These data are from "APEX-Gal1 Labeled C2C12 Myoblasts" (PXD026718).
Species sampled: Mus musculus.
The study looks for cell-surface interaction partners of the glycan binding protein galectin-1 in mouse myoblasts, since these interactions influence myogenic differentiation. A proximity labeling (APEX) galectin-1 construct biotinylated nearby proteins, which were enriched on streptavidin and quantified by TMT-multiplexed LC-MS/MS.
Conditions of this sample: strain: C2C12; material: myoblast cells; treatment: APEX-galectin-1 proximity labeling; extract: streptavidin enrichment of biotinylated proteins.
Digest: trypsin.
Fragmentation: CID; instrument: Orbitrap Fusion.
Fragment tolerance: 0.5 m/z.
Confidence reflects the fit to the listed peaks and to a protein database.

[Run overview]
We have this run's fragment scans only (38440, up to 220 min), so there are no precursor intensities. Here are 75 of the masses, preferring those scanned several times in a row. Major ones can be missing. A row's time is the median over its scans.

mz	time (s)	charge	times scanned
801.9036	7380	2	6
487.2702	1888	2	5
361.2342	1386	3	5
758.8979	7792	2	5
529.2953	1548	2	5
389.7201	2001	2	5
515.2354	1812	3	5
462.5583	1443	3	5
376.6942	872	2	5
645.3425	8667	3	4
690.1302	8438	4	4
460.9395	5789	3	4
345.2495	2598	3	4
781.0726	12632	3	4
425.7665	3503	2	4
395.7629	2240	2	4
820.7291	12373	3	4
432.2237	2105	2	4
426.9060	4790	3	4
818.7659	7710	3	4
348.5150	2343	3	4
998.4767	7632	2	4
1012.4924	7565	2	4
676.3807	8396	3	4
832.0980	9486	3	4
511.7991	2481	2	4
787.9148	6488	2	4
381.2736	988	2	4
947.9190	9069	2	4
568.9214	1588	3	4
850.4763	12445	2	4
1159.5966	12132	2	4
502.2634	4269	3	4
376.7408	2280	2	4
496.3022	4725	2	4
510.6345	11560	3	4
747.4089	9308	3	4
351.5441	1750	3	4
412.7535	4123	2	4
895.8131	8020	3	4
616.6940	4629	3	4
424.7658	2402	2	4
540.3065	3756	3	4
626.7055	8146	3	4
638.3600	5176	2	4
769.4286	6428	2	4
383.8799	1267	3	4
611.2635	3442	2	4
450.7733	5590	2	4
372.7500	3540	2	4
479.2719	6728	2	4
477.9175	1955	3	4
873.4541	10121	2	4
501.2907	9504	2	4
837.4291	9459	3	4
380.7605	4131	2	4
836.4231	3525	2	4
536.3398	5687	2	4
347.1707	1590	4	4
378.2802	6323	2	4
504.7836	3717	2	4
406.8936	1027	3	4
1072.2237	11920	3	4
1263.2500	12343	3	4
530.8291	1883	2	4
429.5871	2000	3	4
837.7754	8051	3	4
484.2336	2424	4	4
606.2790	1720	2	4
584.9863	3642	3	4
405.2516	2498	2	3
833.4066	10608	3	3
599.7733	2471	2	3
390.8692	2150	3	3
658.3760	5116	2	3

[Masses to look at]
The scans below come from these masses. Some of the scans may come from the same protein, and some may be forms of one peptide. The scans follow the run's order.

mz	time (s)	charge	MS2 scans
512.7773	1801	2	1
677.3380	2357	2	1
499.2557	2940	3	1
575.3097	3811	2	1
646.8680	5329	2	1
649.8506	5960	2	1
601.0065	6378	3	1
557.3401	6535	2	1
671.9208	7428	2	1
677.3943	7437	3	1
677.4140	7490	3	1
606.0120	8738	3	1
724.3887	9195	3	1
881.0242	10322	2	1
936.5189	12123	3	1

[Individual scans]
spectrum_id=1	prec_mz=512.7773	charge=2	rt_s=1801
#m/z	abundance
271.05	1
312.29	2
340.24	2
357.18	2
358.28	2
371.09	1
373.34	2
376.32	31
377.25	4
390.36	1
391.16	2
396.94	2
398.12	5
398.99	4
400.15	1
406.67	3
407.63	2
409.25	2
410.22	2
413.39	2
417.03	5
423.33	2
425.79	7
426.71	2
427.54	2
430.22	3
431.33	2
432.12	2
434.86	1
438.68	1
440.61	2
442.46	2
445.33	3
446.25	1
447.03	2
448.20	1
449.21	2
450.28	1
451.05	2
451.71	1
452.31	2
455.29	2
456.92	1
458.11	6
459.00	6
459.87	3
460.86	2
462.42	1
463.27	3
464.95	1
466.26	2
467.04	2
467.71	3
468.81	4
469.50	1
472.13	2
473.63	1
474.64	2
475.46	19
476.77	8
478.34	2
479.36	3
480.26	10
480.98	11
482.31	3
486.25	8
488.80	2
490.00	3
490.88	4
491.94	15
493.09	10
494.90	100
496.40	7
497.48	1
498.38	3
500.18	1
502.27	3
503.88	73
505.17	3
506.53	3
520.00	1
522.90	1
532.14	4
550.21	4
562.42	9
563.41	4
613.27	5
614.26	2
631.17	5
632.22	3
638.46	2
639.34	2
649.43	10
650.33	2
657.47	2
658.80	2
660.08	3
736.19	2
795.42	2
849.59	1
Fragment assignments: {"376.32": "y1", "377.25": "y1 isotope", "463.27": "b6", "475.46": "y2", "503.88": "parent-H2O++", "532.14": "b7-H2O", "550.21": "b7", "562.42": "y3", "563.41": "y3 isotope", "649.43": "y4", "650.33": "y4 isotope"}
Rank 1: SSGGSSSVK[+229.1629]
Estimated confidence: almost certain
From: Keratin, type II cytoskeletal 1 (KRT1, P04264, Homo sapiens) (or a close relative), a common contaminant

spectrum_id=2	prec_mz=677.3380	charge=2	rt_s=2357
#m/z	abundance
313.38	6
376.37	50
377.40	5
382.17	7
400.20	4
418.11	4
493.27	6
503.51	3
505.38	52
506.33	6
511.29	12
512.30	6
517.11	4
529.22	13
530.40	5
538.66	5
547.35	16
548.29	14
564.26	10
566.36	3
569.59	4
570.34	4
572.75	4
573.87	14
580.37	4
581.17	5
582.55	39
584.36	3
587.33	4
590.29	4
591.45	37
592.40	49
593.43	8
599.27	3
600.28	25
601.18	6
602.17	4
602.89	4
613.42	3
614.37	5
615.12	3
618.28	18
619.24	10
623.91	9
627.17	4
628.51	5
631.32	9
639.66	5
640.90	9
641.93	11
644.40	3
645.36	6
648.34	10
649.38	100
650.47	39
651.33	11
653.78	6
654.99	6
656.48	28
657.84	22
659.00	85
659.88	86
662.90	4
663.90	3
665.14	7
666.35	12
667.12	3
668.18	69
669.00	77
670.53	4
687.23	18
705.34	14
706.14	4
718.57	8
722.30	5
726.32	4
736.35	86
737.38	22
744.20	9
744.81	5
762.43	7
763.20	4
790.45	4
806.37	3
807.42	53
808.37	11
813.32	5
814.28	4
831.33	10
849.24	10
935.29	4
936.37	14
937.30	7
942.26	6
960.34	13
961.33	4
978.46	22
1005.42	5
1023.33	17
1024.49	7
Fragment assignments: {"376.37": "y1", "377.40": "y1 isotope", "400.20": "b5-H2O", "418.11": "b5", "505.38": "y2", "506.33": "y2 isotope", "529.22": "b6-H2O", "530.40": "b6-H2O isotope", "547.35": "b6", "591.45": "y10++", "592.40": "y3", "593.43": "y3 isotope", "600.28": "b7-H2O", "601.18": "b7-H2O isotope", "618.28": "b7", "649.38": "y4", "650.47": "y4 isotope", "668.18": "parent-H2O++", "687.23": "b8-H2O", "705.34": "b8", "706.14": "b8 isotope", "736.35": "y5", "737.38": "y5 isotope", "762.43": "b9", "790.45": "y6-NH3", "807.42": "y6", "808.37": "y6 isotope", "831.33": "b10-H2O", "849.24": "b10", "936.37": "y7", "937.30": "y7 isotope", "960.34": "b11-H2O", "961.33": "b11-H2O isotope", "978.46": "b11"}
Rank 1: TASASEASGSEK[+229.1629]
Estimated confidence: almost certain
From: Scavenger receptor class F member 2 (Scarf2, P59222)

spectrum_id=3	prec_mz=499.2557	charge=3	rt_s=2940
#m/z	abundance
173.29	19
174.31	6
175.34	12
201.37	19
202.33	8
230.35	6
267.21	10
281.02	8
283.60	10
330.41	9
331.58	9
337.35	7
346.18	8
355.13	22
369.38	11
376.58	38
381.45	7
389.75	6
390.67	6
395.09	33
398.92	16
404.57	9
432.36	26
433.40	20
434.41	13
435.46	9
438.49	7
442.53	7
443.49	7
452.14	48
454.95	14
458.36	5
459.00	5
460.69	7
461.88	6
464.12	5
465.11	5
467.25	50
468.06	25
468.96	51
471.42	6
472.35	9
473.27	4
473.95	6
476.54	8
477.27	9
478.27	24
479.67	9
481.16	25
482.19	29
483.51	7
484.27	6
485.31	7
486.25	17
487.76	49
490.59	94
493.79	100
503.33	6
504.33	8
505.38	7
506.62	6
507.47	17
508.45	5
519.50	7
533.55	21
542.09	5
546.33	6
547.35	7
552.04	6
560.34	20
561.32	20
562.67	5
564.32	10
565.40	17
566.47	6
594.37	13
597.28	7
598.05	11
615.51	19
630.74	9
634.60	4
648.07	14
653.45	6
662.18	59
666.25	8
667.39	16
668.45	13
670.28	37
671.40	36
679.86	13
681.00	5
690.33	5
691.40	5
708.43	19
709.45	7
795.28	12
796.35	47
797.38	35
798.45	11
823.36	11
Fragment assignments: {"267.21": "b2", "281.02": "b5++", "395.09": "b7++", "452.14": "b8++", "468.96": "y6++", "507.47": "y2", "508.45": "y2 isotope", "560.34": "b5", "594.37": "y3", "615.51": "y9++", "679.86": "y10++", "690.33": "y4-H2O", "708.43": "y4", "709.45": "y4 isotope", "823.36": "y5"}
Rank 1: HEVGHIDNSMK[+229.1629]
Estimated confidence: almost certain
From: Endoplasmic reticulum-Golgi intermediate compartment protein 1 (Ergic1, Q9DC16)

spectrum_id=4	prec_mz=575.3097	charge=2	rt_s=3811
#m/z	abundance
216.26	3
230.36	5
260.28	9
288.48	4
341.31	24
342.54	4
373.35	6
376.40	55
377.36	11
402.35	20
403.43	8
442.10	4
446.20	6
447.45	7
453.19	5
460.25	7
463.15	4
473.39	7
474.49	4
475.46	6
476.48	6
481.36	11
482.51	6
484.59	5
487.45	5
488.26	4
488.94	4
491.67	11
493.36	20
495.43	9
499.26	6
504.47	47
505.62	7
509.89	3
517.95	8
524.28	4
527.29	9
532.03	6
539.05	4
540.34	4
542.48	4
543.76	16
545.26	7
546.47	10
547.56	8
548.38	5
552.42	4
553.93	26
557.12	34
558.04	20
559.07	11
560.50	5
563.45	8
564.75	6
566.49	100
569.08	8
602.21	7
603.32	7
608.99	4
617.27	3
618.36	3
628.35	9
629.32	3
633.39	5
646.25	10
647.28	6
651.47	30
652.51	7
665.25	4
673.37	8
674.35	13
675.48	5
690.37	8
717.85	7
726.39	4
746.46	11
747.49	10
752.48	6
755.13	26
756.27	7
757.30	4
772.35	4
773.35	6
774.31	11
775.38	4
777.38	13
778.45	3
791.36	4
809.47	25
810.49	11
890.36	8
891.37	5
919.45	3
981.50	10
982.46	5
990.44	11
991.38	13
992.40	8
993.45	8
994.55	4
Fragment assignments: {"376.40": "y1", "377.36": "y1 isotope", "442.10": "b4-H2O", "460.25": "b4", "499.26": "b5-H2O", "504.47": "y3", "505.62": "y3 isotope", "566.49": "parent-H2O++", "628.35": "b6-H2O", "633.39": "y4", "646.25": "b6", "673.37": "y5-NH3", "690.37": "y5", "774.31": "b8", "775.38": "b8 isotope", "777.38": "y6", "778.45": "y6 isotope", "890.36": "y7", "891.37": "y7 isotope"}
Rank 1: MQLSGEGAK[+229.1629]
Estimated confidence: almost certain
From: Mitochondrial 2-oxoglutarate/malate carrier protein (Slc25a11, Q9CR62)

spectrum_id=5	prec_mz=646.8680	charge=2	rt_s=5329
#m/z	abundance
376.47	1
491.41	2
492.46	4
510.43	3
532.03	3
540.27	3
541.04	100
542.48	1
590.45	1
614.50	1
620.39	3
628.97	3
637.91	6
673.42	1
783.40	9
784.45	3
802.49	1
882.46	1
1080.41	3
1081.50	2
Fragment assignments: {"491.41": "y2", "510.43": "b5", "532.03": "y7-H2O++", "541.04": "y7++", "620.39": "y3", "637.91": "parent-H2O++", "673.42": "b6", "783.40": "y4", "802.49": "b7", "1080.41": "y7", "1081.50": "y7 isotope"}
Rank 1: IVPTVYEDK[+229.1629]
Estimated confidence: almost certain
From: Endoplasmic reticulum-Golgi intermediate compartment protein 1 (Ergic1, Q9DC16)

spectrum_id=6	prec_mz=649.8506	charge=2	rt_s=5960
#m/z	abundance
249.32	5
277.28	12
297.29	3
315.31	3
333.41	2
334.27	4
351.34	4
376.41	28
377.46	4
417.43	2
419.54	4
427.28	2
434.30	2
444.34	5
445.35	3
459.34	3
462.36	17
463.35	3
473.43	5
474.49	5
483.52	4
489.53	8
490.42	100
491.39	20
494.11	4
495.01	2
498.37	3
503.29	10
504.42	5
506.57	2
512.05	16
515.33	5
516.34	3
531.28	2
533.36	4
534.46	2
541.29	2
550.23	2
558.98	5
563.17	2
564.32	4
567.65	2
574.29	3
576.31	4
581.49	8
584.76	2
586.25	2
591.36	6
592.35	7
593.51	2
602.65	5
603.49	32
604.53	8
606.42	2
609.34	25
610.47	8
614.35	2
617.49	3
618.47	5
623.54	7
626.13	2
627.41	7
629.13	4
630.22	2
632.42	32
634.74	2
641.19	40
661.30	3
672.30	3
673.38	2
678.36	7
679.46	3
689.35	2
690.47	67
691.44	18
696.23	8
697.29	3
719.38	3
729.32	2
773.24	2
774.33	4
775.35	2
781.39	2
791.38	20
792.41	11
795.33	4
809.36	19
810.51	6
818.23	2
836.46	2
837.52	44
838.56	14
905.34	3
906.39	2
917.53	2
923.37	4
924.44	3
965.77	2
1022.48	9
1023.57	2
Fragment assignments: {"277.28": "b2", "334.27": "b3", "376.41": "y1", "377.46": "y1 isotope", "444.34": "b4-H2O", "462.36": "b4", "463.35": "b4 isotope", "490.42": "y2", "491.39": "y2 isotope", "512.05": "y7++", "591.36": "b5-H2O", "592.35": "b5-NH3", "593.51": "b5-NH3 isotope", "603.49": "y3", "604.53": "y3 isotope", "609.34": "b5", "610.47": "b5 isotope", "641.19": "parent-H2O++", "678.36": "b6-H2O", "690.47": "y4", "691.44": "y4 isotope", "696.23": "b6", "697.29": "b6 isotope", "791.38": "b7-H2O", "809.36": "b7", "810.51": "b7 isotope", "837.52": "y5", "838.56": "y5 isotope", "923.37": "b8", "924.44": "b8 isotope", "1022.48": "y7", "1023.57": "y7 isotope"}
Rank 1: FEGQFSINK[+229.1629]
Estimated confidence: almost certain
From: Endoplasmic reticulum-Golgi intermediate compartment protein 1 (Ergic1, Q9DC16)

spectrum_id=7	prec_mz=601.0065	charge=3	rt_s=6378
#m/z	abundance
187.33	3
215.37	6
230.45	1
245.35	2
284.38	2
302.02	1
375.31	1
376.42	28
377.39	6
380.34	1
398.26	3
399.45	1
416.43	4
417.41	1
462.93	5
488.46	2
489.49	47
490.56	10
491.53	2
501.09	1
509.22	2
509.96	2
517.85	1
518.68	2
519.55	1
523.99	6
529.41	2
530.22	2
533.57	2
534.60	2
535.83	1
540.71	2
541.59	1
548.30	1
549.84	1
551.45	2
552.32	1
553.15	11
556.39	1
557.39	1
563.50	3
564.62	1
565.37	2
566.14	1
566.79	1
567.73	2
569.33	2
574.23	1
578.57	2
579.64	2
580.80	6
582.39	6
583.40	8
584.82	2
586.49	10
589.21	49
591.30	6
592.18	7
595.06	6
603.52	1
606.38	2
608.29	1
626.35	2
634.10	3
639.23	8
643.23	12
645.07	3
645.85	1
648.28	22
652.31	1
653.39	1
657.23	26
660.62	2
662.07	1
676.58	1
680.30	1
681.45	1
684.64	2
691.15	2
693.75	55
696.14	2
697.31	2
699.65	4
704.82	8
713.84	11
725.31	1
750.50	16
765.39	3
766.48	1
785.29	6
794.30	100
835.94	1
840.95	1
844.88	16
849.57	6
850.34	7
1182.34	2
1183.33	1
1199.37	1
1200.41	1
Fragment assignments: {"376.42": "y1", "377.39": "y1 isotope", "398.26": "b4-H2O", "399.45": "b4-H2O isotope", "489.49": "y2", "490.56": "y2 isotope", "518.68": "b10++", "553.15": "y7++", "563.50": "y13+++", "591.30": "b11-H2O++", "595.06": "parent-H2O+++", "626.35": "b6", "645.07": "y9++", "648.28": "b12-NH3++ or b12-H2O++", "657.23": "b12++", "693.75": "y10++", "704.82": "b13-NH3++ or b13-H2O++", "713.84": "b13++", "750.50": "y11++", "765.39": "y4", "766.48": "y4 isotope", "794.30": "y12++", "844.88": "y13++"}
Rank 1: LTSNPLASHDYILK[+229.1629]
Estimated confidence: almost certain
From: Endoplasmic reticulum-Golgi intermediate compartment protein 1 (Ergic1, Q9DC16)

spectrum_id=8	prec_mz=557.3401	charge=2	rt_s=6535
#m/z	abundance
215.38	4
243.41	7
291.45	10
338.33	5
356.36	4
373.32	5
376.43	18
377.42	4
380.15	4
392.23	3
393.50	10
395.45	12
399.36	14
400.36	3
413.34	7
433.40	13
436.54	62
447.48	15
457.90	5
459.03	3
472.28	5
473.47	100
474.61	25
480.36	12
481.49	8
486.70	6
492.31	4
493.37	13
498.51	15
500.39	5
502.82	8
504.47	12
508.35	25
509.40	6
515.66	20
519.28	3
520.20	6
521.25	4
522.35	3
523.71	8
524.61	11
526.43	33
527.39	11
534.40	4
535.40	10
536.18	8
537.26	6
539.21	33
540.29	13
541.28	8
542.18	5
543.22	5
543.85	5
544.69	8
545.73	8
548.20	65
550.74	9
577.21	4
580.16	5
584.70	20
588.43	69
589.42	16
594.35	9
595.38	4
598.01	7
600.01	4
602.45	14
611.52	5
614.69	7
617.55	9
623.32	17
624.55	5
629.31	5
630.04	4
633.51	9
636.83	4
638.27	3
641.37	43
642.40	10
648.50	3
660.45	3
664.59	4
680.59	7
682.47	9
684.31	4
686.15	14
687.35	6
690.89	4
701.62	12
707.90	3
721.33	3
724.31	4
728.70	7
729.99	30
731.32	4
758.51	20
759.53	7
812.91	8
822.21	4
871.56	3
Fragment assignments: {"338.33": "b3-H2O", "356.36": "b3", "376.43": "y1", "377.42": "y1 isotope", "413.34": "b4", "436.54": "y6++", "473.47": "y2", "474.61": "y2 isotope", "508.35": "b5-H2O", "509.40": "b5-H2O isotope", "526.43": "b5", "527.39": "b5 isotope", "548.20": "parent-H2O++", "588.43": "y3", "589.42": "y3 isotope", "623.32": "b6-H2O", "641.37": "b6", "642.40": "b6 isotope", "701.62": "y4", "758.51": "y5", "759.53": "y5 isotope", "871.56": "y6"}
Rank 1: EILGLDPK[+229.1629]
Estimated confidence: almost certain
From: GDP-fucose protein O-fucosyltransferase 2 (Pofut2, Q8VHI3)

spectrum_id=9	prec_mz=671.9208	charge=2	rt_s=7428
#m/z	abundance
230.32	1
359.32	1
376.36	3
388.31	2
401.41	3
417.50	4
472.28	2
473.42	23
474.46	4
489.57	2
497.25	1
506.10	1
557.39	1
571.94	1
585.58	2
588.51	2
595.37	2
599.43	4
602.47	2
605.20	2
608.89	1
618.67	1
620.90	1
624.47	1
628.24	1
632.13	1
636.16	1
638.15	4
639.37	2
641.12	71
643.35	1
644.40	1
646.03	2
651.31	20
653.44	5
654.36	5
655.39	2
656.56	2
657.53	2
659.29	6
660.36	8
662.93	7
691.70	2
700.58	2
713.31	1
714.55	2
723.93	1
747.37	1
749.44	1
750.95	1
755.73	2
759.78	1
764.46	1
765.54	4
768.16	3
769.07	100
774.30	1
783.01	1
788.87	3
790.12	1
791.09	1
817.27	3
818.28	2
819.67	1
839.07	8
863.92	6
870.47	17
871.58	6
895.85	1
Relative to scan 8, the neutral mass is about 229.16 Da heavier. The peaks in common include that scan's y1, y2 and y3. Moved by the same mass: that scan's b3 to 585.58, b6 to 870.47.
Fragment assignments: {"376.36": "y1", "473.42": "y2", "474.46": "y2 isotope", "585.58": "b3", "588.51": "y3", "662.93": "parent-H2O++", "870.47": "b6"}
Rank 1: [+229.1629]-EILGLDPK[+229.1629]
Estimated confidence: highly likely
From: GDP-fucose protein O-fucosyltransferase 2 (Pofut2, Q8VHI3)

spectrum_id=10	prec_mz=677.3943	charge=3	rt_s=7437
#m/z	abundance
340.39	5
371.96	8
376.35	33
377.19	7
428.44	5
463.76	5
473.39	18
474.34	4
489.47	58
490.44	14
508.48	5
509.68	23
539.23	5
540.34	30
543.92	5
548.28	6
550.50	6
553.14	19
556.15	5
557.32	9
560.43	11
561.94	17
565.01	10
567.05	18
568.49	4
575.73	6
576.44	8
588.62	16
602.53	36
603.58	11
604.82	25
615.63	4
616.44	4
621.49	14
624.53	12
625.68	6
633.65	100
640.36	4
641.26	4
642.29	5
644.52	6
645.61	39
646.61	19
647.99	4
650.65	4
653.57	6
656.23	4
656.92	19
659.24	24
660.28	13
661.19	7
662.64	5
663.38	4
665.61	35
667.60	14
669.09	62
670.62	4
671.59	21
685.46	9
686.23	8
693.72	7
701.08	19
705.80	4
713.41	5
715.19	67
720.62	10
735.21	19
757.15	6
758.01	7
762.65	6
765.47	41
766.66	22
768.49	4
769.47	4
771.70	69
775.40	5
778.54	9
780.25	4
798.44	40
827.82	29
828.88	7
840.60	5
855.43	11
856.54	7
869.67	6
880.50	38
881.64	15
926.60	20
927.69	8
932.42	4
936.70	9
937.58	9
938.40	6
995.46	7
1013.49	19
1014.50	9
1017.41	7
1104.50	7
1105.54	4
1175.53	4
Relative to scan 7, the neutral mass is about 229.16 Da heavier. The peaks in common include scan 7's y1, y2, y4 and y7++. Shifted by that mass, divided by the ion's charge: that scan's b6 to 855.43, b10++ to 633.65, b12++ to 771.70.
Fragment assignments: {"376.35": "y1", "377.19": "y1 isotope", "489.47": "y2", "490.44": "y2 isotope", "553.14": "y7++", "567.05": "b9-H2O++", "588.62": "y8++", "602.53": "y3", "603.58": "y3 isotope", "624.53": "b10-H2O++", "633.65": "b10++", "671.59": "parent-H2O+++", "715.19": "b11++", "765.47": "y4", "766.66": "y4 isotope", "771.70": "b12++", "855.43": "b6", "856.54": "b6 isotope", "880.50": "y5", "881.64": "y5 isotope", "926.60": "b7", "927.69": "b7 isotope", "1013.49": "b8", "1014.50": "b8 isotope"}
Rank 1: [+229.1629]-LTSNPLASHDYILK[+229.1629]
Estimated confidence: almost certain
From: Endoplasmic reticulum-Golgi intermediate compartment protein 1 (Ergic1, Q9DC16)

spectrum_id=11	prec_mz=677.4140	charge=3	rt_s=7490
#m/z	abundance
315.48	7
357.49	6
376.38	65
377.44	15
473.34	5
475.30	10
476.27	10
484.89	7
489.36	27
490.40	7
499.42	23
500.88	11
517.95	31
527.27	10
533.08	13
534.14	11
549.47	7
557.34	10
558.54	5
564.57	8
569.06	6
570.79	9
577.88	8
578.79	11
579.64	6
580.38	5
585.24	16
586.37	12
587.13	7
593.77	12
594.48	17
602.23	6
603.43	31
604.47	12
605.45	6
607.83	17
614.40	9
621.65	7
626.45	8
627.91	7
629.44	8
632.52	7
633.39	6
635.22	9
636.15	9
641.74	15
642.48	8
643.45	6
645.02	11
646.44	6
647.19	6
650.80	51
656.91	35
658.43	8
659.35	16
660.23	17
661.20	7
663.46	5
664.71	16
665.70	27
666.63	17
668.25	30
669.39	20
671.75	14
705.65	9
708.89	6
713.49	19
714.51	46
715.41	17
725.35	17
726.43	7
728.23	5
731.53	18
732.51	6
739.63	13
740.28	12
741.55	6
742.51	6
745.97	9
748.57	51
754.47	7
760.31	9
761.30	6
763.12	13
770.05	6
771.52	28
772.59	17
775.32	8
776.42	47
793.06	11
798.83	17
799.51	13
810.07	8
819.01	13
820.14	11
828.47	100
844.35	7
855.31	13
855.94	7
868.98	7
Fragment assignments: {"376.38": "y1", "377.44": "y1 isotope", "489.36": "y2", "490.40": "y2 isotope", "603.43": "y3", "604.47": "y3 isotope", "650.80": "b10++", "714.51": "b11++", "731.53": "y4", "732.51": "y4 isotope", "771.52": "b12++ or y12-H2O++", "828.47": "b13++"}
Rank 1: IK[+229.1629]DLSTVEALQNLK[+229.1629]
Estimated confidence: almost certain
From: Acidic leucine-rich nuclear phosphoprotein 32 family member E (Anp32e, P97822)

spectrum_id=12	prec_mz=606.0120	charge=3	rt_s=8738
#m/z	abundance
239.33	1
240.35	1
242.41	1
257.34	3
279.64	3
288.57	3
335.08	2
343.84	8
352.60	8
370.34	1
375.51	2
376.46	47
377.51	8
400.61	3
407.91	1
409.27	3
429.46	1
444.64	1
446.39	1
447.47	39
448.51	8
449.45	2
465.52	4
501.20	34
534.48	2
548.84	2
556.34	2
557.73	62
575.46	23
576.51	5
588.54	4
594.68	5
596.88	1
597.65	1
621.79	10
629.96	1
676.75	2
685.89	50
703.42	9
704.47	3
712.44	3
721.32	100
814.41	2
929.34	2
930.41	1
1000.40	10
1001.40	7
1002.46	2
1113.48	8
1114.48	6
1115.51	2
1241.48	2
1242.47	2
Fragment assignments: {"288.57": "y3++", "352.60": "y4++", "376.46": "y1", "377.51": "y1 isotope", "447.47": "y2", "448.51": "y2 isotope", "465.52": "b6++", "501.20": "b7++", "557.73": "b8++", "575.46": "y3", "576.51": "y3 isotope", "621.79": "b9++", "703.42": "y4", "704.47": "y4 isotope", "721.32": "b11++", "814.41": "b5", "1000.40": "b7", "1001.40": "b7 isotope", "1113.48": "b8", "1114.48": "b8 isotope"}
Rank 1: [+229.1629]-LNDLEDALQQAK[+229.1629]
Estimated confidence: almost certain
From: Keratin, type II cytoskeletal 1 (KRT1, P04264, Homo sapiens) (or a close relative), a common contaminant

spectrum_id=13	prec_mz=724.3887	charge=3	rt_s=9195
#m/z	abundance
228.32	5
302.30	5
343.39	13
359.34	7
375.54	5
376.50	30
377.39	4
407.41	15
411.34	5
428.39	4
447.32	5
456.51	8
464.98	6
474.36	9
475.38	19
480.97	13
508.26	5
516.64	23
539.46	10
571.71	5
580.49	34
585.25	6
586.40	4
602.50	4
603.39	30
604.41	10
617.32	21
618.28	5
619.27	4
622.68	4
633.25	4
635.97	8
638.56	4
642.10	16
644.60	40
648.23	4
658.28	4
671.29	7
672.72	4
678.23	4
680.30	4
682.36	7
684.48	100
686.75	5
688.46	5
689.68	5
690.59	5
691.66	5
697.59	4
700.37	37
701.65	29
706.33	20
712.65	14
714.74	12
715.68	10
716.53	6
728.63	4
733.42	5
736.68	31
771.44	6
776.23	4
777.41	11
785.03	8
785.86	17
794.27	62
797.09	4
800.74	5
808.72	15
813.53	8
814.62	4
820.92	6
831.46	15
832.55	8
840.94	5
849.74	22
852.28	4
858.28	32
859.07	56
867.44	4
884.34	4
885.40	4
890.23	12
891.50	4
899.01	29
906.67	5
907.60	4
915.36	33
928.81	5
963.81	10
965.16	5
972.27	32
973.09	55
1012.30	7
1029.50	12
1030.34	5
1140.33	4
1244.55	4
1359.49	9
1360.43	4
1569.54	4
Fragment assignments: {"343.39": "b3", "359.34": "y3", "474.36": "y4", "480.97": "y6++", "516.64": "y7++", "580.49": "y8++", "603.39": "y5", "604.41": "y5 isotope", "644.60": "y9++", "682.36": "b6-H2O", "700.37": "b6", "736.68": "y11++", "771.44": "b7", "785.03": "b12++ or y12-H2O++", "794.27": "y12++", "849.74": "b13++ or y13-H2O++", "858.28": "y13++", "884.34": "b8", "915.36": "y14++", "963.81": "b15++ or y15-H2O++", "972.27": "y15++", "1029.50": "y16++"}
Rank 1: LNDLEDALQQAK[+229.1629]EDLAR
Estimated confidence: almost certain
From: Keratin, type II cytoskeletal 1 (KRT1, P04264, Homo sapiens) (or a close relative), a common contaminant

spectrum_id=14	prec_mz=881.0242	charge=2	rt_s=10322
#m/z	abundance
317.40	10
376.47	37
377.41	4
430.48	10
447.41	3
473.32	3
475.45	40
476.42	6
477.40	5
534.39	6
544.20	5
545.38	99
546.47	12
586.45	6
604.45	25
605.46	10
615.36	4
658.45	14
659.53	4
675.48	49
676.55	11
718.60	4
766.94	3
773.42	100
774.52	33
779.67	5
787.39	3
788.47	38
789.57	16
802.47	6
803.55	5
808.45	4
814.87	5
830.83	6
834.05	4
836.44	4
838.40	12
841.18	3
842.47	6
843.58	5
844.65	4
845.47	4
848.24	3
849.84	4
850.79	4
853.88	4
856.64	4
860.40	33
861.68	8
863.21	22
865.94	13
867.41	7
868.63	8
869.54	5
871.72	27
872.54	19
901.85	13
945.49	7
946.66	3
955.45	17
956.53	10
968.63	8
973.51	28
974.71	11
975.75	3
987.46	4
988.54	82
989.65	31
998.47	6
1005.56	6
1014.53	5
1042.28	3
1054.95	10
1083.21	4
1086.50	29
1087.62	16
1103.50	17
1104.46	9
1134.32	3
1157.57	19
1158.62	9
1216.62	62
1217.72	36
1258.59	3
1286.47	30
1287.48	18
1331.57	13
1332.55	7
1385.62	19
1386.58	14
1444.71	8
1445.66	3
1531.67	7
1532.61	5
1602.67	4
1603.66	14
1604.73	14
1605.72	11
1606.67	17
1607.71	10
Fragment assignments: {"317.40": "b1", "376.47": "y1", "377.41": "y1 isotope", "430.48": "b2", "475.45": "y2", "476.42": "y2 isotope", "545.38": "b3", "546.47": "b3 isotope", "586.45": "y3-H2O", "604.45": "y3", "605.46": "y3 isotope", "658.45": "b4", "659.53": "b4 isotope", "675.48": "y4", "676.55": "y4 isotope", "773.42": "b5", "774.52": "b5 isotope", "788.47": "y5", "789.57": "y5 isotope", "842.47": "b6-H2O", "860.40": "b6", "945.49": "a7", "955.45": "b7-H2O", "956.53": "b7-H2O isotope", "973.51": "b7", "974.71": "b7 isotope", "988.54": "y7", "989.65": "y7 isotope", "1086.50": "b8", "1087.62": "b8 isotope", "1103.50": "y8", "1104.46": "y8 isotope", "1157.57": "b9", "1158.62": "b9 isotope", "1216.62": "y9", "1217.72": "y9 isotope", "1286.47": "b10", "1287.48": "b10 isotope", "1331.57": "y10", "1332.55": "y10 isotope", "1385.62": "b11", "1386.58": "b11 isotope", "1444.71": "y11", "1445.66": "y11 isotope"}
Rank 1: [+229.1629]-SLDLDSIIAEVK[+229.1629]
Estimated confidence: almost certain
From: Keratin, type II cytoskeletal 1 (KRT1, P04264, Homo sapiens) (or a close relative), a common contaminant

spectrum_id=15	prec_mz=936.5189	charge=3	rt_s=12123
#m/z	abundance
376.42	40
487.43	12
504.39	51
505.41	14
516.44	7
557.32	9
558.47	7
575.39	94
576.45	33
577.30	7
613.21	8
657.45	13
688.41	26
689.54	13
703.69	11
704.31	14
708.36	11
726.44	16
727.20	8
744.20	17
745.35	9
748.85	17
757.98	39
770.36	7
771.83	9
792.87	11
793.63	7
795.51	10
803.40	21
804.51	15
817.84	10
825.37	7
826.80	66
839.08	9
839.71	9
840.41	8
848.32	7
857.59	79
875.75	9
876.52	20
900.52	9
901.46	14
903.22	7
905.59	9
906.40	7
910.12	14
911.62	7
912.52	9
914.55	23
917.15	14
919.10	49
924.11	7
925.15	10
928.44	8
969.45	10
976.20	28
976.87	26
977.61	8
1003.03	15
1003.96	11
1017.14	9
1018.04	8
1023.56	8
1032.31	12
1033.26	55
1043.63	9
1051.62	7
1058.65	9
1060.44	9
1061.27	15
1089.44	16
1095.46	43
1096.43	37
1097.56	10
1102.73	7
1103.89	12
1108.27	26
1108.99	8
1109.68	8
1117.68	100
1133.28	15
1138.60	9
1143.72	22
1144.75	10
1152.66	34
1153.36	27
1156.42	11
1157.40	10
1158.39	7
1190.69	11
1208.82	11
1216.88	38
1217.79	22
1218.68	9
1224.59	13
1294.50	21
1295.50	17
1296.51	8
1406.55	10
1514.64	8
Fragment assignments: {"376.42": "y1", "504.39": "y2", "505.41": "y2 isotope", "557.32": "y3-H2O", "575.39": "y3", "576.45": "y3 isotope", "613.21": "b6-H2O", "688.41": "y4", "689.54": "y4 isotope", "726.44": "b7-H2O or y15+++", "744.20": "b7", "745.35": "b7 isotope", "792.87": "b13++", "803.40": "y5", "826.80": "y10++", "914.55": "y6-H2O", "928.44": "b9", "976.20": "y13++", "1003.03": "b16++", "1051.62": "b17-H2O++", "1060.44": "b17++", "1089.44": "y15++", "1095.46": "y7", "1096.43": "y7 isotope", "1108.27": "b18-H2O++", "1143.72": "b19-H2O++", "1152.66": "b19++", "1156.42": "b11", "1157.40": "b11 isotope", "1216.88": "b20++", "1294.50": "y9", "1295.50": "y9 isotope"}
Rank 1: SLDLDSIIAEVK[+229.1629]AQYEDIAQK[+229.1629]
Estimated confidence: almost certain
From: Keratin, type II cytoskeletal 1 (KRT1, P04264, Homo sapiens) (or a close relative), a common contaminant

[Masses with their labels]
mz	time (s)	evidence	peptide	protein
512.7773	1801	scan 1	SSGGSSSVK[+229.1629]	KRT1 of Homo sapiens (or a close relative), a contaminant
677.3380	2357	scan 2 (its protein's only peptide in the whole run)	TASASEASGSEK[+229.1629]	Scarf2 (rests on one peptide)
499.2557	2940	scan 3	HEVGHIDNSMK[+229.1629]	Ergic1
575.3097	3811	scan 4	MQLSGEGAK[+229.1629]	Slc25a11
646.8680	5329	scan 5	IVPTVYEDK[+229.1629]	Ergic1
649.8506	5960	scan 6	FEGQFSINK[+229.1629]	Ergic1
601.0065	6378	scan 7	LTSNPLASHDYILK[+229.1629]	Ergic1
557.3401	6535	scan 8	EILGLDPK[+229.1629]	Pofut2
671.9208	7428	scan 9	[+229.1629]-EILGLDPK[+229.1629]	Pofut2
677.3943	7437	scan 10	[+229.1629]-LTSNPLASHDYILK[+229.1629]	Ergic1
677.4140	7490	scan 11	IK[+229.1629]DLSTVEALQNLK[+229.1629]	Anp32e
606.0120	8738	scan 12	[+229.1629]-LNDLEDALQQAK[+229.1629]	KRT1 of Homo sapiens (or a close relative), a contaminant
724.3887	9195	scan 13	LNDLEDALQQAK[+229.1629]EDLAR	KRT1 of Homo sapiens (or a close relative), a contaminant
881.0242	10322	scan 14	[+229.1629]-SLDLDSIIAEVK[+229.1629]	KRT1 of Homo sapiens (or a close relative), a contaminant
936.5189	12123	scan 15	SLDLDSIIAEVK[+229.1629]AQYEDIAQK[+229.1629]	KRT1 of Homo sapiens (or a close relative), a contaminant

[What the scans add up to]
- Scans 1, 12, 13, 14 and 15: 5 peptides of Keratin, type II cytoskeletal 1 (KRT1, P04264, Homo sapiens), a common contaminant. These scans cover residues 344-364, 444-460 and 625-633 of its 644 residues. 1 of the peptides could also come from a close relative.
- Scans 3, 5, 6, 7 and 10: 4 peptides of Endoplasmic reticulum-Golgi intermediate compartment protein 1 (Ergic1, Q9DC16). These scans cover residues 96-106, 117-125 and 177-199 of its 290 residues.